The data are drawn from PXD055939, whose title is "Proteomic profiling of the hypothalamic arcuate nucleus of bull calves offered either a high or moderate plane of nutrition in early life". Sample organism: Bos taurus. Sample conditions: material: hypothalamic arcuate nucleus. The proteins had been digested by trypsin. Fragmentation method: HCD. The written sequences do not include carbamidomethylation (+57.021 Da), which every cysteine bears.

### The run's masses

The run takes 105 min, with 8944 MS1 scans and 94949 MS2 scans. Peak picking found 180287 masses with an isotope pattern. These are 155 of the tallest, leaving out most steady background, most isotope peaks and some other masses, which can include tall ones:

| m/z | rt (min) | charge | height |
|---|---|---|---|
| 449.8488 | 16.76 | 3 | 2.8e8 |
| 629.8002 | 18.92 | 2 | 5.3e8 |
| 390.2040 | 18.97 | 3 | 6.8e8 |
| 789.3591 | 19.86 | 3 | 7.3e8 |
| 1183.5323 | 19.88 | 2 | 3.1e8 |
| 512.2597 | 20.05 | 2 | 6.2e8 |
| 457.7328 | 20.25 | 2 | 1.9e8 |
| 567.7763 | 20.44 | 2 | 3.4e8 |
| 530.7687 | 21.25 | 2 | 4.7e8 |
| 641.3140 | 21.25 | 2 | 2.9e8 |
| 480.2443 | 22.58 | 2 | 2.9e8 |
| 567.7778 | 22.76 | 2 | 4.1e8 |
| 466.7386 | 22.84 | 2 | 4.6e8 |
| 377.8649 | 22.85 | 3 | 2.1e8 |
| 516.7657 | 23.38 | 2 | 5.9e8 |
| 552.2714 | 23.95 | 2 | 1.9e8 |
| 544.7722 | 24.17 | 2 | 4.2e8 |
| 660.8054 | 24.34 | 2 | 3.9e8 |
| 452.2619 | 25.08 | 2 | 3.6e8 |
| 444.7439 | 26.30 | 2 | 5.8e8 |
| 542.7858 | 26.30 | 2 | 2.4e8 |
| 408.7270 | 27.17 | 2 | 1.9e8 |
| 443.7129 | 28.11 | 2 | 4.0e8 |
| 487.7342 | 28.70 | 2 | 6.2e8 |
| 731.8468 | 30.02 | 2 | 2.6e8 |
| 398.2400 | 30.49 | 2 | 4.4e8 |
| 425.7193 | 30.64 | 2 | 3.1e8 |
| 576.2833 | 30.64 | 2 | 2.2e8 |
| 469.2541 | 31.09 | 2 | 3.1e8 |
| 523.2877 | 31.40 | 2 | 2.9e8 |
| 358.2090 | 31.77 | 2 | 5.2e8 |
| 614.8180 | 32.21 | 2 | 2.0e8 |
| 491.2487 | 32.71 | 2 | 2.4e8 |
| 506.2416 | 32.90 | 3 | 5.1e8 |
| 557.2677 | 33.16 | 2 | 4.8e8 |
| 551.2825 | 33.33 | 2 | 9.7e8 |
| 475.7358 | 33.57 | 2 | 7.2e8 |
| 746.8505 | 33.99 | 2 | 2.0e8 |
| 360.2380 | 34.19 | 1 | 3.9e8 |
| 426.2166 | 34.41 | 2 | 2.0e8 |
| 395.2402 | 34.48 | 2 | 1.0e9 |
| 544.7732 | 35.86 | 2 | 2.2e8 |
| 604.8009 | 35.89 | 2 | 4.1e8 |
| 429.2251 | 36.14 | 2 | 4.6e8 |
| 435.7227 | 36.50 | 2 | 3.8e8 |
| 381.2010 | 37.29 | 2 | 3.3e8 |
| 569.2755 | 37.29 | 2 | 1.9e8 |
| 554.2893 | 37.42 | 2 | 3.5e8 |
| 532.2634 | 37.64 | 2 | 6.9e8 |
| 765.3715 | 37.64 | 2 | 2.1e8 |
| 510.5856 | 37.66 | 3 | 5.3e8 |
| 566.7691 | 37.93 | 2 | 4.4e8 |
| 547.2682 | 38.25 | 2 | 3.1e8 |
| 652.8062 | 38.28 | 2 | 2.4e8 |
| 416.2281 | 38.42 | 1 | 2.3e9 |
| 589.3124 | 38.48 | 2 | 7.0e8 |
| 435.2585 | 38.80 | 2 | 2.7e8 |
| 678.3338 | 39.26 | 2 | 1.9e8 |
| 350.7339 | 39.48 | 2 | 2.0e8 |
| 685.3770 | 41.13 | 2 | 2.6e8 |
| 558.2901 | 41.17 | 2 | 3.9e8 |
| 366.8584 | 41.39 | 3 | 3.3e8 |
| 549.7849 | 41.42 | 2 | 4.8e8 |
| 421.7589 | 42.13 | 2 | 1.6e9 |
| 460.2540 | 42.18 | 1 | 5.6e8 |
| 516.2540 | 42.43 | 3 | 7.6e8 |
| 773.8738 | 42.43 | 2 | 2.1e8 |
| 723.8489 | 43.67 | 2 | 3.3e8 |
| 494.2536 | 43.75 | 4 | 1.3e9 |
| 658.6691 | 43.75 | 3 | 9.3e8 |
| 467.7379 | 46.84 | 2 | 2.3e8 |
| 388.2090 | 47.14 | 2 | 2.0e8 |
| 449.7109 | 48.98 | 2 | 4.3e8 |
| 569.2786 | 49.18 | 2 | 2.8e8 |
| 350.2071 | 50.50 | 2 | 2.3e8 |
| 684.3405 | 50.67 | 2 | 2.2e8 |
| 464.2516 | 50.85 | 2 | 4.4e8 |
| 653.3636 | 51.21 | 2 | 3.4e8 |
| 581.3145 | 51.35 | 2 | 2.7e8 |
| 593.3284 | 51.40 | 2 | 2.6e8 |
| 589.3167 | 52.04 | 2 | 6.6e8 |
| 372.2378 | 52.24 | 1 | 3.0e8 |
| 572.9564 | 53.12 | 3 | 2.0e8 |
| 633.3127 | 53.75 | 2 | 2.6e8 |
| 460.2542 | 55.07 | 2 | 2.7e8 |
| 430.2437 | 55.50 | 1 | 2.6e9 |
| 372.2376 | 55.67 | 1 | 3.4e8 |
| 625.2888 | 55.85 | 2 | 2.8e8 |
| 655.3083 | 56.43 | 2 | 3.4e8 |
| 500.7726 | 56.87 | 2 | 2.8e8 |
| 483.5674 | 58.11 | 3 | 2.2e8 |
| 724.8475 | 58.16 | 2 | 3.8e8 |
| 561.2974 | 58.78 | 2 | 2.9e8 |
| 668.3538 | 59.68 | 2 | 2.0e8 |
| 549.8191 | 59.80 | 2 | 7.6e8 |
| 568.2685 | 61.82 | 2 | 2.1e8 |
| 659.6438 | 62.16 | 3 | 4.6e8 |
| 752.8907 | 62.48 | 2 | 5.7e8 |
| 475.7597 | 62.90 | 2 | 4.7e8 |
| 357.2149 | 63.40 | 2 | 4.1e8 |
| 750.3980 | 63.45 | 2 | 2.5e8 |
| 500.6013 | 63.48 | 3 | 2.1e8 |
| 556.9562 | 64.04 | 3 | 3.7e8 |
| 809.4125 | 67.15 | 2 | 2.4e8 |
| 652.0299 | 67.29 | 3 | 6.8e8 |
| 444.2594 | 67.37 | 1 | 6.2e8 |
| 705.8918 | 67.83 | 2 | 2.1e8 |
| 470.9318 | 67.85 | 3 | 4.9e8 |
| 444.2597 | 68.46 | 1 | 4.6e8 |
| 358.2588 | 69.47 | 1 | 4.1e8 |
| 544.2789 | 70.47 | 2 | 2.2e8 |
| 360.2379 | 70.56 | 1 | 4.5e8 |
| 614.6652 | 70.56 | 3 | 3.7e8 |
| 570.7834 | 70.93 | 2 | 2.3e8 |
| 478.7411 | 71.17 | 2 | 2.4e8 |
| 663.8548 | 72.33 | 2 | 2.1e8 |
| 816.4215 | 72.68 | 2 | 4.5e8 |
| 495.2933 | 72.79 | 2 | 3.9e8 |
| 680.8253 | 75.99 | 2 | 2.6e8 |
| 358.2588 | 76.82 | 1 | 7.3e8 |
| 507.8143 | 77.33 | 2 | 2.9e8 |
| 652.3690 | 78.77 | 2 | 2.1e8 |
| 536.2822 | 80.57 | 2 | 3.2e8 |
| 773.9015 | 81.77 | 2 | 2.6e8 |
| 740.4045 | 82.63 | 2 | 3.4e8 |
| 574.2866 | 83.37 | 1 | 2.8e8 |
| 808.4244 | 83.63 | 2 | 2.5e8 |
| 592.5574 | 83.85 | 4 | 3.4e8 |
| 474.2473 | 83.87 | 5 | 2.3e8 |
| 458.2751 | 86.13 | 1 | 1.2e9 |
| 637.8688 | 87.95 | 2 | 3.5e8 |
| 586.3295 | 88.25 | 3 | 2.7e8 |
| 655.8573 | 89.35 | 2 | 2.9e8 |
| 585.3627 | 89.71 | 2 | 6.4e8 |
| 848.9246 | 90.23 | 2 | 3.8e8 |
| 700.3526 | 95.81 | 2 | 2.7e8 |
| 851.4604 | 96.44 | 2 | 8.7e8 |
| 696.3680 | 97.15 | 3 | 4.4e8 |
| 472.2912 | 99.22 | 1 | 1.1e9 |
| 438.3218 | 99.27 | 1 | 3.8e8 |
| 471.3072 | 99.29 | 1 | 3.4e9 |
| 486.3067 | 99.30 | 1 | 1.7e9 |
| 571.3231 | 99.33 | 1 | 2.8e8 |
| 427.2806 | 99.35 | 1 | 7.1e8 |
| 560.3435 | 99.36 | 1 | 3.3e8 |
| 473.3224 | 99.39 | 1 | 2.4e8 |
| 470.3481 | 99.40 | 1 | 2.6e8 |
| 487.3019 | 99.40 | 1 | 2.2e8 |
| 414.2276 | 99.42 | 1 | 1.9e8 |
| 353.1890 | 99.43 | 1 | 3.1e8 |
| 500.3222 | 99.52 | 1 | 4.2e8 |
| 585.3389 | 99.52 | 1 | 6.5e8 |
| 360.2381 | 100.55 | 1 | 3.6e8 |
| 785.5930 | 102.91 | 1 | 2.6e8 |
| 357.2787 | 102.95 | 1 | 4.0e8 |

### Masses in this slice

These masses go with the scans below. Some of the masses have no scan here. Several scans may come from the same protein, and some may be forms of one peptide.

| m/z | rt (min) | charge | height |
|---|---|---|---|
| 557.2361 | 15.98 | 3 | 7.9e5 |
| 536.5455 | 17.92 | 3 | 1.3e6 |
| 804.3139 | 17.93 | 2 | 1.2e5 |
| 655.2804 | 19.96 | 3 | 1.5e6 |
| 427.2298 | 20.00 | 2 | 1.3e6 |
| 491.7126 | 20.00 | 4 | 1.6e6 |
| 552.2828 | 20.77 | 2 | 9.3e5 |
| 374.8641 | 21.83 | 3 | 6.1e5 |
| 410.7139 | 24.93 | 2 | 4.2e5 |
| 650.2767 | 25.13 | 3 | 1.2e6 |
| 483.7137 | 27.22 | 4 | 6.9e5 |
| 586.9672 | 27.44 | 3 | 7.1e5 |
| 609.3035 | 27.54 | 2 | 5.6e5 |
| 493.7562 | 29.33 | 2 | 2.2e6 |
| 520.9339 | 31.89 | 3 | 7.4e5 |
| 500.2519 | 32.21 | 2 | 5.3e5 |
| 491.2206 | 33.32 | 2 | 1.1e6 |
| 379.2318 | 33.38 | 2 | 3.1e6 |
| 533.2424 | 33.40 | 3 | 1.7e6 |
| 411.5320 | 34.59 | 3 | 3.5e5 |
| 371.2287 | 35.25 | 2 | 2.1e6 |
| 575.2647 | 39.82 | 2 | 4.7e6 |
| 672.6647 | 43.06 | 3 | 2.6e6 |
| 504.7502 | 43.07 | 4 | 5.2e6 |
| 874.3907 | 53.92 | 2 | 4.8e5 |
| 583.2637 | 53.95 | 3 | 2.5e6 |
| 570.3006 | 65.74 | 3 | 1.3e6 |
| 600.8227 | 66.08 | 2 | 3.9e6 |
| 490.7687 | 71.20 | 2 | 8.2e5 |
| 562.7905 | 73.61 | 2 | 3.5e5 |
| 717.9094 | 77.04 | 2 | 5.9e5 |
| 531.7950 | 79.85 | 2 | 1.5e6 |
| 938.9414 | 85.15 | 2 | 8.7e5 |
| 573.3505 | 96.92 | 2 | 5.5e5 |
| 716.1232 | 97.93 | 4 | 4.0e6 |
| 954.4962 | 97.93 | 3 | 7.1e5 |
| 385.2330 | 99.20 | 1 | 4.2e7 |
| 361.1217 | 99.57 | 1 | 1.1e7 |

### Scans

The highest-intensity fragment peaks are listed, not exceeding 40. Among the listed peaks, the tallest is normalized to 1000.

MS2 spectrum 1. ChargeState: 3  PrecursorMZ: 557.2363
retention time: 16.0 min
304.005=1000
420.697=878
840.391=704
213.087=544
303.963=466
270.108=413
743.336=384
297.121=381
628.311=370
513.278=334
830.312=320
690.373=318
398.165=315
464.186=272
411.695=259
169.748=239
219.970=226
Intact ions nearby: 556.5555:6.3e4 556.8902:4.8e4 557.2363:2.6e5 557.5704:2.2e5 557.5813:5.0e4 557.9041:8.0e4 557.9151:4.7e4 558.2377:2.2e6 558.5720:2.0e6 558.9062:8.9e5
Putative peptide: GPDQTTDDPDDTAGHK, probability 90%
From: Regulatory associated protein of MTOR complex 1 (RPTOR, F1MG06)
Fragment matches:
internal-PD 213.087
b_3 270.108
b_4 398.165
y_8-H2O++ 411.695
y_8++ 420.697
y_5 513.278
y_6 628.311
y_7 743.336
b_8 830.312
y_8 840.391

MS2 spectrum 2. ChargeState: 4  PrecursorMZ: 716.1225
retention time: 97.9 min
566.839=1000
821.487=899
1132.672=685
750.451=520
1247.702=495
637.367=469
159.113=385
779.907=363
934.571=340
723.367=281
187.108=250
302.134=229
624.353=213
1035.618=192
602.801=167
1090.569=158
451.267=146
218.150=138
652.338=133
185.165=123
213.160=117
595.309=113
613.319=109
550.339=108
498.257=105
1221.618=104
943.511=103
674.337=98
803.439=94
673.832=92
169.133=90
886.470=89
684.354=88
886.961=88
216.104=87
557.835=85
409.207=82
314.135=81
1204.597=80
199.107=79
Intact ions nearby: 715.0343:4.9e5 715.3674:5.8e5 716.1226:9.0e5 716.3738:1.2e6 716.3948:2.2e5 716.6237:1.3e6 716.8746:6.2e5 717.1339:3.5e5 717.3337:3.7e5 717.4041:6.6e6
Putative peptide: PVIHIDQTGENVLVETLNHELYEAK, probability 90%
Fragment matches:
a_2 169.133
y_2 218.150
b_11++ 602.801
b_12++ 652.338
y_11++ 673.832
y_11++ isotope 674.337
y_12++ 723.367
y_13++ 779.907
b_7 803.439
y_15++ 886.470
b_9-H2O 943.511
b_11 1204.597

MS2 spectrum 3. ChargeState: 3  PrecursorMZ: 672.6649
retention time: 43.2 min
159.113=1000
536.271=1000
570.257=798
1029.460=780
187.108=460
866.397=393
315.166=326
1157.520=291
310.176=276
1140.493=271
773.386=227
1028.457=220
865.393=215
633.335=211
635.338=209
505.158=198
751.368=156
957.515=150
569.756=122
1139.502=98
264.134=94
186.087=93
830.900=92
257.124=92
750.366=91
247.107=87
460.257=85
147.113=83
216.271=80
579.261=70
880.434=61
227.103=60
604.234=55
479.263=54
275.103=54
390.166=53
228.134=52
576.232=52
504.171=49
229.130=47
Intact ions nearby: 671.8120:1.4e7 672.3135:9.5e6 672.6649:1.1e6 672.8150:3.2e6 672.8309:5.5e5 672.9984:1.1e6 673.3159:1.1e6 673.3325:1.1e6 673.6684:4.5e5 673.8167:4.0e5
Putative peptide: GGAAVDPDSGLEHNAHVLEK, probability 90%
From: Poly [ADP-ribose] polymerase 1 (PARP1, P18493)
Fragment matches:
y_1 147.113
b_3 186.087
a_4 229.130
b_4 257.124
y_14++ 773.386
y_15++ 830.900
y_16++ 880.434

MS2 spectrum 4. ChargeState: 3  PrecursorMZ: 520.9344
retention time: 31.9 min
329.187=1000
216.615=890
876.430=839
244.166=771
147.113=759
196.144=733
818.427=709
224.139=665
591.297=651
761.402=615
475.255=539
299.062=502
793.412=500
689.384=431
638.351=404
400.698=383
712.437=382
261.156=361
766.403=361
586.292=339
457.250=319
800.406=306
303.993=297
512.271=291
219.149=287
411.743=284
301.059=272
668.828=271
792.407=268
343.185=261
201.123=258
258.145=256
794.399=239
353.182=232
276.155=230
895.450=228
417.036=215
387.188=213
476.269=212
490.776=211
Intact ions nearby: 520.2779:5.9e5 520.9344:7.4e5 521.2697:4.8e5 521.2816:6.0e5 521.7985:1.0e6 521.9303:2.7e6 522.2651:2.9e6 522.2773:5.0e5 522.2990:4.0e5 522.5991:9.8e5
Putative peptide: RKGDEVDGIDEVTK, probability 99%
From: Poly [ADP-ribose] polymerase 1 (PARP1, P18493)
Fragment matches:
y_1 147.113
b_6++ 343.185
b_7++ 400.698
b_4 457.250
y_4 476.269
b_5 586.292
y_5 591.297
y_7 761.402
y_8 876.430

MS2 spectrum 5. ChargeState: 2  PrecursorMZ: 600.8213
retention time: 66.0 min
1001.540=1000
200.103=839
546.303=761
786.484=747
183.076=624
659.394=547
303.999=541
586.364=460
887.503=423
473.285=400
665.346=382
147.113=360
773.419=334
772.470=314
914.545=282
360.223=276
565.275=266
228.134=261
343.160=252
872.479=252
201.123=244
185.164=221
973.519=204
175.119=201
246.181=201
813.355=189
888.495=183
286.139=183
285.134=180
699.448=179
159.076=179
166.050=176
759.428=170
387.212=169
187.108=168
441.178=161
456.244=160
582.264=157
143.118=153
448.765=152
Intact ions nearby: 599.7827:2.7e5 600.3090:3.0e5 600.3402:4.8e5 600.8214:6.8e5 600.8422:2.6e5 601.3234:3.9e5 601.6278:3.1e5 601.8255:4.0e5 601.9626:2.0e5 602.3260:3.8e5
Putative peptide: AQNDLIWNVK, probability 99%
From: Poly [ADP-ribose] polymerase 1 (PARP1, P18493)
Fragment matches:
y_1 147.113
b_2-NH3 183.076
b_2 200.103
y_2 246.181
internal-NDL 343.160
y_3 360.223
internal-NDLI 456.244
y_4 546.303
y_6 772.470
y_7 887.503
y_8 1001.540

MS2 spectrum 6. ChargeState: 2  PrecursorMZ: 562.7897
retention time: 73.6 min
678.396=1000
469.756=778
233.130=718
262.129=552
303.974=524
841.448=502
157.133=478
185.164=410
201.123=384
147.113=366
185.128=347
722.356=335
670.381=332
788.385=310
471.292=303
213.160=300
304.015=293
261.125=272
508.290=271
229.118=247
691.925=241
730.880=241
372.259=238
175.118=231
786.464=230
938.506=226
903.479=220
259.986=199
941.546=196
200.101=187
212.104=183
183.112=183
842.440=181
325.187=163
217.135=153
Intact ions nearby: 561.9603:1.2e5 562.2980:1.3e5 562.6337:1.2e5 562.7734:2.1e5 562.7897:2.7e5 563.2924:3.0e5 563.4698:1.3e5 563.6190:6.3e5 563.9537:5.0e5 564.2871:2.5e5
Putative peptide: DAPYGLSFVR, probability 90%
From: DNA repair protein XRCC1 (XRCC1, A0AAA9RVI0)
Fragment matches:
y_1 175.118
y_8++ 469.756
y_4 508.290
y_6 678.396
y_7 841.448
y_8 938.506

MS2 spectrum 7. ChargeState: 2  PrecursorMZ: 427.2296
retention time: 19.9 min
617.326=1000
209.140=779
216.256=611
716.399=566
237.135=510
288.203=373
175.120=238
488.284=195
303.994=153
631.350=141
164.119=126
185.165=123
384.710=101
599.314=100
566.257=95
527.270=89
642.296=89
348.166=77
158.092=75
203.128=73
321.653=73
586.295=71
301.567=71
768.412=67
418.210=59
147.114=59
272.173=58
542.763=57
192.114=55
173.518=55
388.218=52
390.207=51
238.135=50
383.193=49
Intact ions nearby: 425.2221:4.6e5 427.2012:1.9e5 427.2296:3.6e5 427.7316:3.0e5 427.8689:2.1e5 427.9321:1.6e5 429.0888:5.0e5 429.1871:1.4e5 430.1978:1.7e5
Putative peptide: HVEAELR, probability 99%
From: Protein phosphatase 1 regulatory subunit 21 (PPP1R21, A5D7H6)
Fragment matches:
y_1-NH3 158.092
y_1 175.120
a_2 209.140
b_2 237.135
y_2 288.203
b_3-H2O 348.166
y_4 488.284
b_5 566.257
y_5-H2O 599.314
y_5 617.326
y_6 716.399

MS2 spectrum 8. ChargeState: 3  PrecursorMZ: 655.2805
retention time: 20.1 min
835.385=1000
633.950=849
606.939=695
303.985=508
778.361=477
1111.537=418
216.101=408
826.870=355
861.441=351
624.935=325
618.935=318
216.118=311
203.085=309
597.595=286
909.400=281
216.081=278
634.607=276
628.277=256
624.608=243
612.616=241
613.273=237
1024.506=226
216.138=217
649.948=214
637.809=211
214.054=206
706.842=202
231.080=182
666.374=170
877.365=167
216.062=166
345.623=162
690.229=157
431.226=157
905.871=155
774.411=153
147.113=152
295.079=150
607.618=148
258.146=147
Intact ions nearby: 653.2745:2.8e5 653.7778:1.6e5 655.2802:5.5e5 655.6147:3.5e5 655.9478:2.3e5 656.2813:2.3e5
Putative peptide: M(ox)M(ox)NGSHYSYSENRVEK, probability 99%
From: Parkinson disease protein 7 homolog (PARK7, Q5E946)
Fragment matches:
y_1 147.113
b_2-CH4SO 231.080
y_2-H2O 258.146
b_2 295.079
b_6++ 345.623
y_7++ 431.226
p-CH4SO+++ 633.950
y_10++ 637.809
b_6 690.229
y_6 774.411
y_13++ 778.361
y_14-NH3++ 826.870
y_14++ 835.385
y_7 861.441
y_8 1024.506
y_9 1111.537

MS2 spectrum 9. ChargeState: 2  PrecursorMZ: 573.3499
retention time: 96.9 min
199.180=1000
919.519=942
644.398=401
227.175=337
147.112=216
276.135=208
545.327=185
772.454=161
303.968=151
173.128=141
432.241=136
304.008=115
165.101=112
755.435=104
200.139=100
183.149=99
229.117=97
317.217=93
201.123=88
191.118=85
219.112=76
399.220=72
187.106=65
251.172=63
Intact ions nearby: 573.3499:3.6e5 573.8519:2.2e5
Putative peptide: LIFQVLDAVK, probability 99%
From: calcium/calmodulin-dependent protein kinase (CAMK1, A0AAA9TP92)
Fragment matches:
y_1 147.112
a_2 199.180
internal-LD-CO 201.123
b_2 227.175
internal-LD 229.117
internal-FQ 276.135
y_3 317.217
internal-VLDA 399.220
y_4 432.241
y_5 545.327
y_6 644.398
y_7-NH3 755.435
y_7 772.454
y_8 919.519

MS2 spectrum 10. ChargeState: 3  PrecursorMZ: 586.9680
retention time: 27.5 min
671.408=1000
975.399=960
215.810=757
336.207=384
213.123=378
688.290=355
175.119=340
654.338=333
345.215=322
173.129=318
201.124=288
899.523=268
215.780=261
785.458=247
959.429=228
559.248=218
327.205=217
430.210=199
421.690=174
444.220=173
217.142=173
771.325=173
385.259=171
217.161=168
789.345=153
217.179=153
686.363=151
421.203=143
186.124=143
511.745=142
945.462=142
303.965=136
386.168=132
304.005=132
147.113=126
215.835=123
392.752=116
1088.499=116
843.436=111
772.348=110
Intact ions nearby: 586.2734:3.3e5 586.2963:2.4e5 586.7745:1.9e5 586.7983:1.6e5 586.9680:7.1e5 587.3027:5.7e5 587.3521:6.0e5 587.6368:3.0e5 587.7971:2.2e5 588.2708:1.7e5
Putative peptide: RSAEDETADLPTKPTK, probability 99%
From: PEST proteolytic signal-containing nuclear protein (PCNP, Q32PF3)
Fragment matches:
y_1 147.113
y_3-H2O 327.205
y_6++ 336.207
y_3 345.215
b_7-H2O++ 386.168
y_7++ 392.752
b_8-H2O++ 421.690
b_4 444.220
b_5 559.248
y_6 671.408
b_6 688.290
b_7-H2O 771.325
b_7 789.345
y_8 899.523
b_9 975.399
b_10 1088.499

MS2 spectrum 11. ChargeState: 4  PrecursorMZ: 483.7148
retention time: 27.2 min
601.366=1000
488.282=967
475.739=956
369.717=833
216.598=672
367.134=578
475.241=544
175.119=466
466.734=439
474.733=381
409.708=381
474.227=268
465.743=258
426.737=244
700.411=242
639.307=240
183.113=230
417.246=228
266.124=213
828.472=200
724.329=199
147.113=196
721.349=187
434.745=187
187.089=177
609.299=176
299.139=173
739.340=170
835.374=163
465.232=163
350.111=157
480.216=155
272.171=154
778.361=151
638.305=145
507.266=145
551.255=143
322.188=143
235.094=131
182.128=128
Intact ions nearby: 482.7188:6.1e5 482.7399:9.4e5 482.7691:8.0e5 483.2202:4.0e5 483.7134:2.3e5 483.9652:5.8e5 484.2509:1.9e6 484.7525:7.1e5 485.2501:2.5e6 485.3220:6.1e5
Relative to scan 8, the neutral mass is about 31.99 Da lighter. Recurring here: scan 8's y_1, y_13++ and y_14++.
Putative peptide: MMNGSHYSYSENRVEK, probability 60%; or none of these, probability 40%
From: Parkinson disease protein 7 homolog (PARK7, Q5E946), if the peptide is right
Fragment matches:
y_1 147.113
a_2 235.094
y_13++ 778.361
y_14++ 835.374
Probably mixed in: DNHLAIER [z=2] - y_1 175.119, b_3 367.134, y_3 417.246, b_4 480.216, y_4 488.282, b_5 551.255, y_5 601.366

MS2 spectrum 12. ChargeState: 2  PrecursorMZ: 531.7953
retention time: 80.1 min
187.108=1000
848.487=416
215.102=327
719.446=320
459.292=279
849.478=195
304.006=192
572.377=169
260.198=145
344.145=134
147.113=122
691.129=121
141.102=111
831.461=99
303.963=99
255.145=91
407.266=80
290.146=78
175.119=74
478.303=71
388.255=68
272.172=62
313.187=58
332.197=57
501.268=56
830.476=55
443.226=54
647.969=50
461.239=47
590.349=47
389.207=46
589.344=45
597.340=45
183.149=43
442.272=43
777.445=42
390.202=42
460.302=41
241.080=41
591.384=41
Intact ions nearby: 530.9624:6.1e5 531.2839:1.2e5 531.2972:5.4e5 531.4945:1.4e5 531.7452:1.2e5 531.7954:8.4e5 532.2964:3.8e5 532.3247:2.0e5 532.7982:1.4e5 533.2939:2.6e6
Putative peptide: DVEFLAQLK, probability 99%
From: Phosphatidylinositol 5-phosphate 4-kinase type-2 alpha (PIP4K2A, F1MHR4)
Fragment matches:
y_1 147.113
a_2 187.108
b_2 215.102
y_2 260.198
internal-LAQ 313.187
internal-FLA 332.197
b_3 344.145
y_3 388.255
internal-EFL 390.202
y_4 459.292
internal-EFLA 461.239
y_5 572.377
y_6 719.446
y_7-H2O 830.476
y_7-NH3 831.461
y_7 848.487

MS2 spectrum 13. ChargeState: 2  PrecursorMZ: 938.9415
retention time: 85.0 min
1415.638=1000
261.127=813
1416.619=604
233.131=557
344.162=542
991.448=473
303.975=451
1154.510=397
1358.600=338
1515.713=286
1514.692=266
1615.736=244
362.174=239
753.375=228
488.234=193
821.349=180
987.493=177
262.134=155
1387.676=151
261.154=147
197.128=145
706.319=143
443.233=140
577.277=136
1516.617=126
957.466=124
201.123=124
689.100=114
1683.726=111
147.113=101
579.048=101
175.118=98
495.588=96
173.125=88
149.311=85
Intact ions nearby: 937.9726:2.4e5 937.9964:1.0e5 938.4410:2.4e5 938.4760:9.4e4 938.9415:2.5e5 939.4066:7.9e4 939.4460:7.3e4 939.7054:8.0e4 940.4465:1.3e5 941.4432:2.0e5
Putative peptide: M(ox)LTVGGFYGLDESDLDK with an M+1 precursor, probability 99%
From: a variant or close relative of 2-oxoglutarate dehydrogenase complex component E1 (OGDH, Q148N0)
Fragment matches:
y_1 147.113
internal-TV-CO 173.125
b_2-CH4SO 197.128
internal-TV 201.123
a_2 233.131
b_2 261.127
y_2 262.134
b_3-H2O 344.162
b_3 362.174
b_4-H2O 443.233
y_5 577.277
y_6 706.319
y_7 821.349
y_9 991.448
y_10 1154.510
y_12 1358.600
y_13 1415.638
y_14 1514.692
y_15 1615.736

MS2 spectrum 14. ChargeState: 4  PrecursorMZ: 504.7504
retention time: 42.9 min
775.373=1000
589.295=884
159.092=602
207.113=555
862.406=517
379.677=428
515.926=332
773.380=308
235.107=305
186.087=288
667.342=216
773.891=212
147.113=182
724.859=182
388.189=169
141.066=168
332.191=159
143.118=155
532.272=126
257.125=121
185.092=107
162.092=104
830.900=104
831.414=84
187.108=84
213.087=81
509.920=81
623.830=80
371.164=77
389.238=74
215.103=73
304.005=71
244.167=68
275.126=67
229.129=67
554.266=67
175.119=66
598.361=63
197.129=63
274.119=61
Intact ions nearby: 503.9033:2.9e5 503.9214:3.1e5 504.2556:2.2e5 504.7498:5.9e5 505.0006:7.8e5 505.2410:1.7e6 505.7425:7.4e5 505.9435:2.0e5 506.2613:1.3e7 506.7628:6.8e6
Same neutral mass as scan 3, at another charge and at about the same time. Recurring here: that scan's b_3, b_4, y_1, y_14++ and y_15++.
Putative peptide: GGAAVDPDSGLEHNAHVLEK, probability 90%
From: Poly [ADP-ribose] polymerase 1 (PARP1, P18493)
Fragment matches:
y_1 147.113
b_3 186.087
a_4 229.129
b_4 257.125
y_3 389.238
y_14+++ 515.926
y_15+++ 554.266
y_11++ 623.830
y_12++ 667.342
y_13++ 724.859
y_14++ 773.380
y_15++ 830.900
b_18-NH3++ 862.406

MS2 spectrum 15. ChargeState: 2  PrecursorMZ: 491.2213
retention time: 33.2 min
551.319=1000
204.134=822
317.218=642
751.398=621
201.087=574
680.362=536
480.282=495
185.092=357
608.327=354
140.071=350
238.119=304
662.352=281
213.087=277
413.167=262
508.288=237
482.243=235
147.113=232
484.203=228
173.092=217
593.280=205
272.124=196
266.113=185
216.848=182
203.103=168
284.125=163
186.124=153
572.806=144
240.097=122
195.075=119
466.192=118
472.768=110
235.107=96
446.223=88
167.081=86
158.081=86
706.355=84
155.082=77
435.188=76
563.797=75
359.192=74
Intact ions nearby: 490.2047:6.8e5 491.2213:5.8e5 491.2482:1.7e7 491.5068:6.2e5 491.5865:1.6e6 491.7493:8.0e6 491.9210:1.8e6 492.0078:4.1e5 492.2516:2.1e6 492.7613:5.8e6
Putative peptide: EFCVSPDK, probability 90%
From: Valine--tRNA ligase (VARS1, E1BLV6)
Fragment matches:
y_1 147.113
y_3 359.192
y_4 446.223

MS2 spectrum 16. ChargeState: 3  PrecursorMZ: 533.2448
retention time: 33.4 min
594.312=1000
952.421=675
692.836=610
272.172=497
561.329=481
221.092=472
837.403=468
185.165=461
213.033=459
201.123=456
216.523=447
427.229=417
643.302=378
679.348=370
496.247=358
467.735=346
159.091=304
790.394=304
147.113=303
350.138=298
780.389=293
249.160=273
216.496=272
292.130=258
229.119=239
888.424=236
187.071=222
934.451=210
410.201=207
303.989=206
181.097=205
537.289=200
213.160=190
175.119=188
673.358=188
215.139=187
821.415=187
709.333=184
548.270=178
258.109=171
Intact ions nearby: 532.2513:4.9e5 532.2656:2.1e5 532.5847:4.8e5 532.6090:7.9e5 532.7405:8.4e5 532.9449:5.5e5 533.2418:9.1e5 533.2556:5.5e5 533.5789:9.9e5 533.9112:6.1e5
Putative peptide: YGEAGEGPGWGGAHPR, probability 99%
From: Valine--tRNA ligase (VARS1, E1BLV6)
Fragment matches:
imm. W 159.091
y_1 175.119
b_2 221.092
internal-GEA 258.109
y_2 272.172
b_3 350.138
y_9++ 467.735
y_10++ 496.247
y_5 537.289
y_6 594.312
y_7 780.389
y_8 837.403

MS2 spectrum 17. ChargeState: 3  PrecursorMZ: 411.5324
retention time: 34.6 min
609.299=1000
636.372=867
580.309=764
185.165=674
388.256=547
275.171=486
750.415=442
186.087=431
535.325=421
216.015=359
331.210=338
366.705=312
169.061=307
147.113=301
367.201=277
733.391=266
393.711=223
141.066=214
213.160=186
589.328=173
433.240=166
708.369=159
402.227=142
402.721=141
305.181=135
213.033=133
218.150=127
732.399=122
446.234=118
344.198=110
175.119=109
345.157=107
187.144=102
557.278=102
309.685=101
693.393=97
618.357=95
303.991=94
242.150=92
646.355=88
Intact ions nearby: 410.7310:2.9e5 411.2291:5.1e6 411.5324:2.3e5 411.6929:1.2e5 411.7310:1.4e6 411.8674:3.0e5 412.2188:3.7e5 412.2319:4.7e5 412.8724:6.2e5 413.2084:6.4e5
Putative peptide: LDYFHNGNPR, probability 60%; or none of these, probability 40%
From: Regulatory associated protein of MTOR complex 1 (RPTOR, F1MG06), if the peptide is right
Fragment matches:
y_1 175.119
y_5 557.278

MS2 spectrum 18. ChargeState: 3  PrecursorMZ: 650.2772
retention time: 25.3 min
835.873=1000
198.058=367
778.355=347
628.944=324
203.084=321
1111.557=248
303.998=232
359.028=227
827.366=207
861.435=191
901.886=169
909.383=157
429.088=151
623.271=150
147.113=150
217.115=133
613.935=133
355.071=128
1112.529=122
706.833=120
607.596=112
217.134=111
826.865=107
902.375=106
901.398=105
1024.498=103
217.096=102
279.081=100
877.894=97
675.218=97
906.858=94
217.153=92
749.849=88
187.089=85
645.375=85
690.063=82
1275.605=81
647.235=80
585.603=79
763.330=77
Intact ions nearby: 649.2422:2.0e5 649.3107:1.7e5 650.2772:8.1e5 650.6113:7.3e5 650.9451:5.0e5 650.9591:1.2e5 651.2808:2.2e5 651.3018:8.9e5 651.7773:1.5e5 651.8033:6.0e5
Against scan 8, this peptide measures about 15.01 Da lighter. Recurring here: scan 8's y_1, y_7, y_8 and y_13++. Shifted by that mass: scan 8's b_6 to 675.218.
Putative peptide: MM(ox)N(deam)GSHYSYSENRVEK, probability 70%; or M(ox)MN(deam)GSHYSYSENRVEK, probability 25%
The fragments leave the site open.
From: Parkinson disease protein 7 homolog (PARK7, Q5E946)
Fragment matches for the leading candidate:
y_1 147.113
b_2 279.081
p-CH4SO+++ 628.944
b_6 675.218
y_12++ 749.849
y_13++ 778.355
y_14-H2O++ 826.865
y_14-NH3++ 827.366
y_14++ 835.873
y_7 861.435
y_15++ 909.383
y_8 1024.498

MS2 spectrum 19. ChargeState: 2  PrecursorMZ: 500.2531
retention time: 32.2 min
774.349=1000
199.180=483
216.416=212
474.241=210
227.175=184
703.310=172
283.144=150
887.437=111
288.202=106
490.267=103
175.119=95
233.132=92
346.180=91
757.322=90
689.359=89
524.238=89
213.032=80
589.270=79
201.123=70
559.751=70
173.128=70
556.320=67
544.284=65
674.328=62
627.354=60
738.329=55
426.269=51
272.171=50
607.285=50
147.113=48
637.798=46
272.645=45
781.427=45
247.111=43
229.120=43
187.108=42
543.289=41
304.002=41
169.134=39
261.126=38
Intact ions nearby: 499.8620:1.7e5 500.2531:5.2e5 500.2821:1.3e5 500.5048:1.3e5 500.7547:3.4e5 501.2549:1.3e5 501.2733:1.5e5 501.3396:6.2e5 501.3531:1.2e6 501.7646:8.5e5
Putative peptide: YFAQPVM(ox)K, probability 90%
From: Regulatory associated protein of MTOR complex 1 (RPTOR, F1MG06)
Fragment matches:
y_1 147.113
a_2 283.144
y_4-CH4SO 426.269
y_4 490.267
b_5-H2O 589.270
b_5 607.285
y_6 689.359

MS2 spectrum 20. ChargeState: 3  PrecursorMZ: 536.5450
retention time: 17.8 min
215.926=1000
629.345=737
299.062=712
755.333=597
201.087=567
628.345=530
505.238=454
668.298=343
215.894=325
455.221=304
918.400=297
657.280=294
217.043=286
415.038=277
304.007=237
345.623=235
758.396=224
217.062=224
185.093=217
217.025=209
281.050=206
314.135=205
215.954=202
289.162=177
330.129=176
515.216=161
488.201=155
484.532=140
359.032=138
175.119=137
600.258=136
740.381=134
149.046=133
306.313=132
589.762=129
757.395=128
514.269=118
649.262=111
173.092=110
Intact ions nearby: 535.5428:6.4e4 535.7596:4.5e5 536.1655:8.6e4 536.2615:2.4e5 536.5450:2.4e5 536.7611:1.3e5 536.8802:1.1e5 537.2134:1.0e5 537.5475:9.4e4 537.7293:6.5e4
Compared with scan 8, the neutral mass is about 356.21 Da lighter. Shared peaks include that scan's b_6++. Shifted by that mass, divided by the ion's charge: scan 8's y_7 to 505.238 (y_4 here), y_8 to 668.298 (y_5 here), y_9 to 755.333 (y_6 here), y_13++ to 600.258 (y_10++ here), y_14++ to 657.280 (y_11++ here).
Putative peptide: M(ox)M(ox)NGSHYSYSENR, probability 99%
From: Parkinson disease protein 7 homolog (PARK7, Q5E946)
Fragment matches:
y_1 175.119
y_2 289.162
b_6++ 345.623
y_4 505.238
p-CH4SO+++ 515.216
y_10++ 600.258
y_11++ 657.280
y_5 668.298
y_6 755.333
y_7 918.400

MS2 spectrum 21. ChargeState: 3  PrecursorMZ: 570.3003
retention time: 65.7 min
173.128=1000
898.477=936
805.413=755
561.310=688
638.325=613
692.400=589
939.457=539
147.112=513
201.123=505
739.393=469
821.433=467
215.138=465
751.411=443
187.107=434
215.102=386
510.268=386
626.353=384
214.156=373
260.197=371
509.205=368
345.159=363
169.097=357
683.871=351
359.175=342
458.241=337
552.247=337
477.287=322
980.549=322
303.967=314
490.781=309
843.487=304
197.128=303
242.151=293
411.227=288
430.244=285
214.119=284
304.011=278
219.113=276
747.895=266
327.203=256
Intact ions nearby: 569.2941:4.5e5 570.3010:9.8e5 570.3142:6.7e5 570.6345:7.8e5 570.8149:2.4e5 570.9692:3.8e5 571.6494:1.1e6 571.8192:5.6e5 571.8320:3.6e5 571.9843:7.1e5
Putative peptide: VDQDSALHNDLQILK, probability 99%
From: Ubiquitin conjugating enzyme E2 Q1 (UBE2Q1, A0ABI0NWC8)
Fragment matches:
y_1 147.112
a_2 187.107
b_2 215.102
y_2 260.197
y_8++ 490.781
y_11++ 626.353
y_12++ 683.871
y_13-NH3++ 739.393
y_13++ 747.895
y_14++ 805.413
y_7 843.487
y_8 980.549
Probably mixed in: QLFLQTYAR [z=2] - b_2 242.151, y_4 510.268, y_5 638.325, y_6 751.411, y_7 898.477

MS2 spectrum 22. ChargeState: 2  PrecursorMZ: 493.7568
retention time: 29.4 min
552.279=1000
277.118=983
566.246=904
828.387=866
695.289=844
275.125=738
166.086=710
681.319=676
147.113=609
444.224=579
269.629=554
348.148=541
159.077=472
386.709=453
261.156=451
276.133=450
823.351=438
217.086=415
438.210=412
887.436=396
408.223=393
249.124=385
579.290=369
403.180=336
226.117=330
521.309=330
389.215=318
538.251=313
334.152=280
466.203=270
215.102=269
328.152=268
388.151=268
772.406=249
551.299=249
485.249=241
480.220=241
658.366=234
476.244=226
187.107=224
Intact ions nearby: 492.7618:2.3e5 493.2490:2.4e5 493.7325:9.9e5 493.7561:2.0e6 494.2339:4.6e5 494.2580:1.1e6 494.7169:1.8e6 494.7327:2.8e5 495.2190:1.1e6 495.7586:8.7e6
Putative peptide: VDNHLFNK, probability 99%
From: Phosphatidylinositol 5-phosphate 4-kinase type-2 alpha (PIP4K2A, F1MHR4)
Fragment matches:
y_1 147.113
a_2 187.107
b_2 215.102
y_2 261.156
y_6++ 386.709
y_3 408.223
a_4 438.210
y_7++ 444.224
b_4 466.203
internal-DNHL 480.220
y_4 521.309
b_5 579.290
y_5 658.366
y_6 772.406
y_7 887.436
Probably mixed in: HHAGYEQF [z=2] - y_1 166.086, b_2 275.125, b_4 403.180, b_5 566.246, b_6 695.289, b_7 823.351

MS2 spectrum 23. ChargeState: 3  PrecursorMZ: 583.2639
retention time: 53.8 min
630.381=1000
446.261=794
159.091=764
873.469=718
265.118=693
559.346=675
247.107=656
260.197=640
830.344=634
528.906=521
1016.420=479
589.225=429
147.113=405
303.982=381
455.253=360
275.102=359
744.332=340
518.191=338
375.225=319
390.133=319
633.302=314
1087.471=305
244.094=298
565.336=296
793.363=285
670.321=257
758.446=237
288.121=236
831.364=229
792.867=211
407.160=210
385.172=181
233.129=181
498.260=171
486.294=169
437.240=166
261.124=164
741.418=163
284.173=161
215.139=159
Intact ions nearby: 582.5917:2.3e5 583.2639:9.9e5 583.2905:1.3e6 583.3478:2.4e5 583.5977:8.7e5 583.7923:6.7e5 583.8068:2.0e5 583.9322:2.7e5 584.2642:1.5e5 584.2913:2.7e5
Putative peptide: YPSAELAWCQEEHK, probability 99%
From: 2-oxoglutarate dehydrogenase complex component E1 (OGDH, Q148N0)
Fragment matches:
y_1 147.113
imm. W 159.091
a_2 233.129
b_2 261.124
y_2 284.173
internal-SAE 288.121
internal-PSAE 385.172
y_6-NH3++ 407.160
internal-PSAEL 498.260
y_13+++ 528.906
y_5 670.321
y_12++ 744.332
y_13++ 792.867
y_13++ isotope 793.363
y_6 830.344
y_7 1016.420
y_8 1087.471
Probably mixed in: EYDQALADLK [z=2] - y_2 260.197, y_3 375.225, y_4 446.261, y_5 559.346, y_6 630.381, y_7 758.446, y_8 873.469

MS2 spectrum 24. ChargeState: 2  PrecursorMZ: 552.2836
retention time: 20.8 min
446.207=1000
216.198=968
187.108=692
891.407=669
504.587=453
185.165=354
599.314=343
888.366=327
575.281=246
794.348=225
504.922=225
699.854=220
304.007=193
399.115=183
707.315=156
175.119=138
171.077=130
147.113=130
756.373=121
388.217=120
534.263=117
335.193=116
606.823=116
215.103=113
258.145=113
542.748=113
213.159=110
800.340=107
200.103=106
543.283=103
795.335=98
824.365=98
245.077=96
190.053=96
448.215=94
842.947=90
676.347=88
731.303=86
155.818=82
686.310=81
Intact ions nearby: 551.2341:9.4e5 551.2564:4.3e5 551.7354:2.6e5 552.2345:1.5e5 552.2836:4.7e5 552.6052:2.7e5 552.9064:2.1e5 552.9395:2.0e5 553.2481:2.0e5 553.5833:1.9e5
Putative peptide: VLPSEQDSTK, probability 99%
From: Remodeling and spacing factor 1 (RSF1, A0AAA9T3P5)
Fragment matches:
y_1 147.113
a_2 185.165
b_2 213.159
y_3 335.193
y_8++ 446.207
p-H2O++ 543.283
y_6 707.315
y_7 794.348
y_8 891.407

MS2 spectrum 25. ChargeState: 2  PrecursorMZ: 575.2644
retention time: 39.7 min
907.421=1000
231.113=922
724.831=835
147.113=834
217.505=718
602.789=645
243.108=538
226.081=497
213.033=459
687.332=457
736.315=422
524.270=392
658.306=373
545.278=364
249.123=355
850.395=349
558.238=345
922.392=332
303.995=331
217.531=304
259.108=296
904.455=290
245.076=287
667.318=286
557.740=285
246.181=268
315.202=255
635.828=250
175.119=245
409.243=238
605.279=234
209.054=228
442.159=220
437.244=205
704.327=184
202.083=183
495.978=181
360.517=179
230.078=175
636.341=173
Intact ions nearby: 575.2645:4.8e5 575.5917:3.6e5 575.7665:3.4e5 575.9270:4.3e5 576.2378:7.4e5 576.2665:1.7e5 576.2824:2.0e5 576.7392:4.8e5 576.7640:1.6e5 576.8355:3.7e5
Putative peptide: NQGYYDYVK, probability 99%
From: 2-oxoglutarate dehydrogenase complex component E1 (OGDH, Q148N0)
Fragment matches:
y_1 147.113
b_2-NH3 226.081
b_2 243.108
y_2 246.181
y_3 409.243
internal-YYD 442.159
y_4 524.270
y_5 687.332
y_6 850.395
y_7 907.421

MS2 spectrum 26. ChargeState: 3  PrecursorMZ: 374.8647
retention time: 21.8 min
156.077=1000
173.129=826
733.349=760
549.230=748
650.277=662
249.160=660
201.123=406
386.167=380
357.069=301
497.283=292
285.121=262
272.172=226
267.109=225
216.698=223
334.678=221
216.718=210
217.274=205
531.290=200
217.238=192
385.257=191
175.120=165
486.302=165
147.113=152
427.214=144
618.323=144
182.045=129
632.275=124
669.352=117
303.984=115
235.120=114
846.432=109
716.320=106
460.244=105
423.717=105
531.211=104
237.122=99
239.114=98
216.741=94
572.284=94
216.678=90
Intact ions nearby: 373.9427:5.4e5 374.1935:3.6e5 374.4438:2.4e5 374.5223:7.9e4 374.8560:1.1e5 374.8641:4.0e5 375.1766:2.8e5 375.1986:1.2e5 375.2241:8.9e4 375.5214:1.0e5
Putative peptide: IYIDDNNKK, probability 99%
From: Phosphatidylinositol 5-phosphate 4-kinase type-2 alpha (PIP4K2A, F1MHR4)
Fragment matches:
y_1 147.113
a_2 249.160
y_7++ 423.717
y_5 618.323
b_6-H2O 716.320
y_6 733.349
y_7 846.432

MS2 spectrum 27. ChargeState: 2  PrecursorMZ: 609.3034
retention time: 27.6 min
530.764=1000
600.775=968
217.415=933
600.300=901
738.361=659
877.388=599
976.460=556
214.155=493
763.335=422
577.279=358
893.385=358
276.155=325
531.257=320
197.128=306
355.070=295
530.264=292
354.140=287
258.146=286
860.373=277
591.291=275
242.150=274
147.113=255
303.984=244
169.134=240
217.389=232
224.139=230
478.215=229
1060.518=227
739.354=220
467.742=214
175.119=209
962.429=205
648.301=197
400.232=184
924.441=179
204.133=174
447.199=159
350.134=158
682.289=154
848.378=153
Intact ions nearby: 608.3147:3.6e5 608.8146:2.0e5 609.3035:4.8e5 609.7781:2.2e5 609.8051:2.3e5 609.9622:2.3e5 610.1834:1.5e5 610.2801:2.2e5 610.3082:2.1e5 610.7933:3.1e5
Putative peptide: QLVNGEVSDEK, probability 99%
From: Remodeling and spacing factor 1 (RSF1, A0AAA9T3P5)
Fragment matches:
y_1 147.113
a_2 214.155
b_2-H2O 224.139
b_2 242.150
y_2-H2O 258.146
y_2 276.155
y_4 478.215
y_5 577.279
p-H2O++ 600.300
y_8 877.388
b_9-H2O 924.441
y_9 976.460

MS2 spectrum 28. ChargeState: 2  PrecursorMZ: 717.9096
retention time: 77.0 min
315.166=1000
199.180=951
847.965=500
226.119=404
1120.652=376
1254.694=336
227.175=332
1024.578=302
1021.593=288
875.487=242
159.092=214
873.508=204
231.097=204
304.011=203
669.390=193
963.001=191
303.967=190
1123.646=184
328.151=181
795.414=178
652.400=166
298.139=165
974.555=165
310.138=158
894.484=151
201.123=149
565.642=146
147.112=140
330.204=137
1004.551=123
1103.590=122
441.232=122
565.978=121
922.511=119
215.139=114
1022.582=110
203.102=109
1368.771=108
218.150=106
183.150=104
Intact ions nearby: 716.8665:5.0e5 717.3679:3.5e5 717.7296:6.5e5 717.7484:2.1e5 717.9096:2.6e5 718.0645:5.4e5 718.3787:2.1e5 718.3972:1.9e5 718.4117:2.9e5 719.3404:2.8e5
Putative peptide: LLPHQLYGVVPQA, probability 90%
From: DNA repair protein XRCC1 (XRCC1, A0AAA9RVI0)
Fragment matches:
a_2 199.180
b_2 227.175
y_3-NH3 298.139
y_3 315.166
b_8 922.511
b_9-NH3 1004.551
b_10 1120.652

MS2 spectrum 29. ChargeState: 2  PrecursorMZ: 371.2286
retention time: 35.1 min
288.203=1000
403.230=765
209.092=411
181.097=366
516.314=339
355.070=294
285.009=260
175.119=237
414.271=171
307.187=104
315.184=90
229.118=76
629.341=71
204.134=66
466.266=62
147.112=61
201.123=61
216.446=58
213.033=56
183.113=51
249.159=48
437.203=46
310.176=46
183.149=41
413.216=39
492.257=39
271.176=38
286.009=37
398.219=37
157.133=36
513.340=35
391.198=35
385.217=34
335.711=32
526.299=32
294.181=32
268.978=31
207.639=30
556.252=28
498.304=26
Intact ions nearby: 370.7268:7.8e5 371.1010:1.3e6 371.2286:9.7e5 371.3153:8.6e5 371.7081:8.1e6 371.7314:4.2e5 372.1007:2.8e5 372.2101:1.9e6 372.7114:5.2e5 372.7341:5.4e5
Putative peptide: EVVPLGK, probability 60%; or none of these, probability 40%
From: Remodeling and spacing factor 1 (RSF1, A0AAA9T3P5), if the peptide is right
Fragment matches:
y_1 147.112
a_2 201.123
y_2 204.134
y_4++ 207.639
b_2 229.118
b_3-H2O 310.176
y_4 414.271
y_5 513.340

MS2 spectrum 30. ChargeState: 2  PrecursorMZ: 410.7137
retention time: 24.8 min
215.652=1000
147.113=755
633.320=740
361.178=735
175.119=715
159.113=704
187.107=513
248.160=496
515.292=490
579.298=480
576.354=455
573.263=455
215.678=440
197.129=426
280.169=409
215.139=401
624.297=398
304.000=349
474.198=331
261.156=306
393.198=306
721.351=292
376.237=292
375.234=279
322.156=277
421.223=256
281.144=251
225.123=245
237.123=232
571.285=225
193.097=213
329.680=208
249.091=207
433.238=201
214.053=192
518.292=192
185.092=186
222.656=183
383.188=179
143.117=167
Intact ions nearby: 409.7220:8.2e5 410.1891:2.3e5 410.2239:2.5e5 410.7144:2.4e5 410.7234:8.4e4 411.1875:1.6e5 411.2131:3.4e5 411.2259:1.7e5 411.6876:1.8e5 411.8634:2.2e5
Putative peptide: VPFNDTK, probability 85%; or none of these, probability 15%
From: Protein phosphatase 1 regulatory subunit 21 (PPP1R21, A5D7H6)
Fragment matches:
y_1 147.113
b_2 197.129
y_2 248.160
y_6++ 361.178
internal-PFND 474.198
b_5 573.263
y_5 624.297
y_6 721.351

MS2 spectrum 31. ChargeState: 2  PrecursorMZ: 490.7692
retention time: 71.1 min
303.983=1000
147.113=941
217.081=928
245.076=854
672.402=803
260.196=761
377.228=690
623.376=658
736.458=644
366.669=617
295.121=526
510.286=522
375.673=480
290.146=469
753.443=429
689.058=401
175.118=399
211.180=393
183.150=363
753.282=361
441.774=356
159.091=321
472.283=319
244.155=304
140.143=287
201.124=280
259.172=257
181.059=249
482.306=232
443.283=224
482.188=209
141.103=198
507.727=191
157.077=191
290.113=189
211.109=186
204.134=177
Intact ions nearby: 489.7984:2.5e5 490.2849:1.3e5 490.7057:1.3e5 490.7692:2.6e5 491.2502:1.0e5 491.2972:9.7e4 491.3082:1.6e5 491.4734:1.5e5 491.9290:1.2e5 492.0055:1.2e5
Putative peptide: DELLSYIK, probability 99%
From: CCA tRNA nucleotidyltransferase 1, mitochondrial (TRNT1, A0A3Q1MPE4)
Fragment matches:
y_1 147.113
a_2 217.081
b_2 245.076
y_2 260.196
y_4 510.286
y_5 623.376
y_6 736.458

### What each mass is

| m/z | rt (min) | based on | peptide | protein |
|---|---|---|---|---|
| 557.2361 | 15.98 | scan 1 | GPDQTTDDPDDTAGHK | RPTOR |
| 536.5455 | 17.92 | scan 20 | M(ox)M(ox)NGSHYSYSENR | PARK7 |
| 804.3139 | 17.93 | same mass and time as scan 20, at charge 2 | M(ox)M(ox)NGSHYSYSENR | PARK7 |
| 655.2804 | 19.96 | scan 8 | M(ox)M(ox)NGSHYSYSENRVEK | PARK7 |
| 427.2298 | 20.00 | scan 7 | HVEAELR | PPP1R21 |
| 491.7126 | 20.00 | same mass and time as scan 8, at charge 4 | M(ox)M(ox)NGSHYSYSENRVEK | PARK7 |
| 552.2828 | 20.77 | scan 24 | VLPSEQDSTK | RSF1 |
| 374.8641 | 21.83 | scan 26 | IYIDDNNKK | PIP4K2A |
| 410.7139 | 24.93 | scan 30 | VPFNDTK | PPP1R21 |
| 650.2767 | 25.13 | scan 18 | MM(ox)N(deam)GSHYSYSENRVEK (site uncertain) | PARK7 |
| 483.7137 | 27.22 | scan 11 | MMNGSHYSYSENRVEK (uncertain) | PARK7, if the peptide is right |
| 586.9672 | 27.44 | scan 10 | RSAEDETADLPTKPTK | PCNP |
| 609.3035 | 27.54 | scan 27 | QLVNGEVSDEK | RSF1 |
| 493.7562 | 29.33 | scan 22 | VDNHLFNK | PIP4K2A |
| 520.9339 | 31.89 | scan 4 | RKGDEVDGIDEVTK | PARP1 |
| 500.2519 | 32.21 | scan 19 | YFAQPVM(ox)K | RPTOR |
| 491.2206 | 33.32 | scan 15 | EFCVSPDK | VARS1 |
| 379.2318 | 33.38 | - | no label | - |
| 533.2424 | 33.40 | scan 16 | YGEAGEGPGWGGAHPR | VARS1 |
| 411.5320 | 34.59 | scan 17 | LDYFHNGNPR (uncertain) | RPTOR, if the peptide is right |
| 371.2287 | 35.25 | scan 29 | EVVPLGK (uncertain) | RSF1, if the peptide is right |
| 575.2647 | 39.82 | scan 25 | NQGYYDYVK | OGDH |
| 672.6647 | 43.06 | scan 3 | GGAAVDPDSGLEHNAHVLEK | PARP1 |
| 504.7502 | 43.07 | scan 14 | GGAAVDPDSGLEHNAHVLEK | PARP1 |
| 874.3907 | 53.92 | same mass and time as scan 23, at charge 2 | YPSAELAWCQEEHK | OGDH |
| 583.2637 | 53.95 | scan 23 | YPSAELAWCQEEHK | OGDH |
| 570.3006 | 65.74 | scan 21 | VDQDSALHNDLQILK | UBE2Q1 |
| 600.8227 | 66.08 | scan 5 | AQNDLIWNVK | PARP1 |
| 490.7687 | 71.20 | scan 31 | DELLSYIK | TRNT1 |
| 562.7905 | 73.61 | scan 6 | DAPYGLSFVR | XRCC1 |
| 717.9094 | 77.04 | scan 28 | LLPHQLYGVVPQA | XRCC1 |
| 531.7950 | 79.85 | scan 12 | DVEFLAQLK | PIP4K2A |
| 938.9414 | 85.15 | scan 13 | M(ox)LTVGGFYGLDESDLDK with an M+1 precursor | a variant or close relative of OGDH |
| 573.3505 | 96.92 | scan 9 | LIFQVLDAVK | CAMK1 |
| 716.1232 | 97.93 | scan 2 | PVIHIDQTGENVLVETLNHELYEAK | - |
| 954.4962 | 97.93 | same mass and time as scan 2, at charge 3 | PVIHIDQTGENVLVETLNHELYEAK | - |
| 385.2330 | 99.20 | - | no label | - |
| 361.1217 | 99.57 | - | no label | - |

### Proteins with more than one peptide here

- Scans 1 and 19: 2 peptides of Regulatory associated protein of MTOR complex 1 (RPTOR, F1MG06). These scans cover residues 951-966 and 984-991 of its 1353 residues. Scan 17 may belong here too.
- Scans 3, 4, 5 and 14: 3 peptides of Poly [ADP-ribose] polymerase 1 (PARP1, P18493). These scans cover residues 211-224, 243-252 and 531-550 of its 1016 residues.
- Scans 6 and 28: 2 peptides of DNA repair protein XRCC1 (XRCC1, A0AAA9RVI0). These scans cover residues 139-148 and 645-657 of its 657 residues.
- Scans 7 and 30: 2 peptides of Protein phosphatase 1 regulatory subunit 21 (PPP1R21, A5D7H6). These scans cover residues 135-141 and 226-232 of its 780 residues.
- Scans 8, 18 and 20: 2 peptides of Parkinson disease protein 7 homolog (PARK7, Q5E946). These scans cover residues 133-148 of its 189 residues. Scan 11 may belong here too.
- Scans 12, 22 and 26: 3 peptides of Phosphatidylinositol 5-phosphate 4-kinase type-2 alpha (PIP4K2A, F1MHR4). These scans cover residues 74-81, 245-253 and 262-270 of its 405 residues.
- Scans 13, 23 and 25: 3 peptides of 2-oxoglutarate dehydrogenase complex component E1 (OGDH, Q148N0) or of its close relatives.
- Scans 15 and 16: 2 peptides of Valine--tRNA ligase (VARS1, E1BLV6). These scans cover residues 24-39 and 771-778 of its 1265 residues.
- Scans 24 and 27: 2 peptides of Remodeling and spacing factor 1 (RSF1, A0AAA9T3P5). These scans cover residues 481-491 and 1361-1370 of its 1473 residues. Scan 29 may belong here too.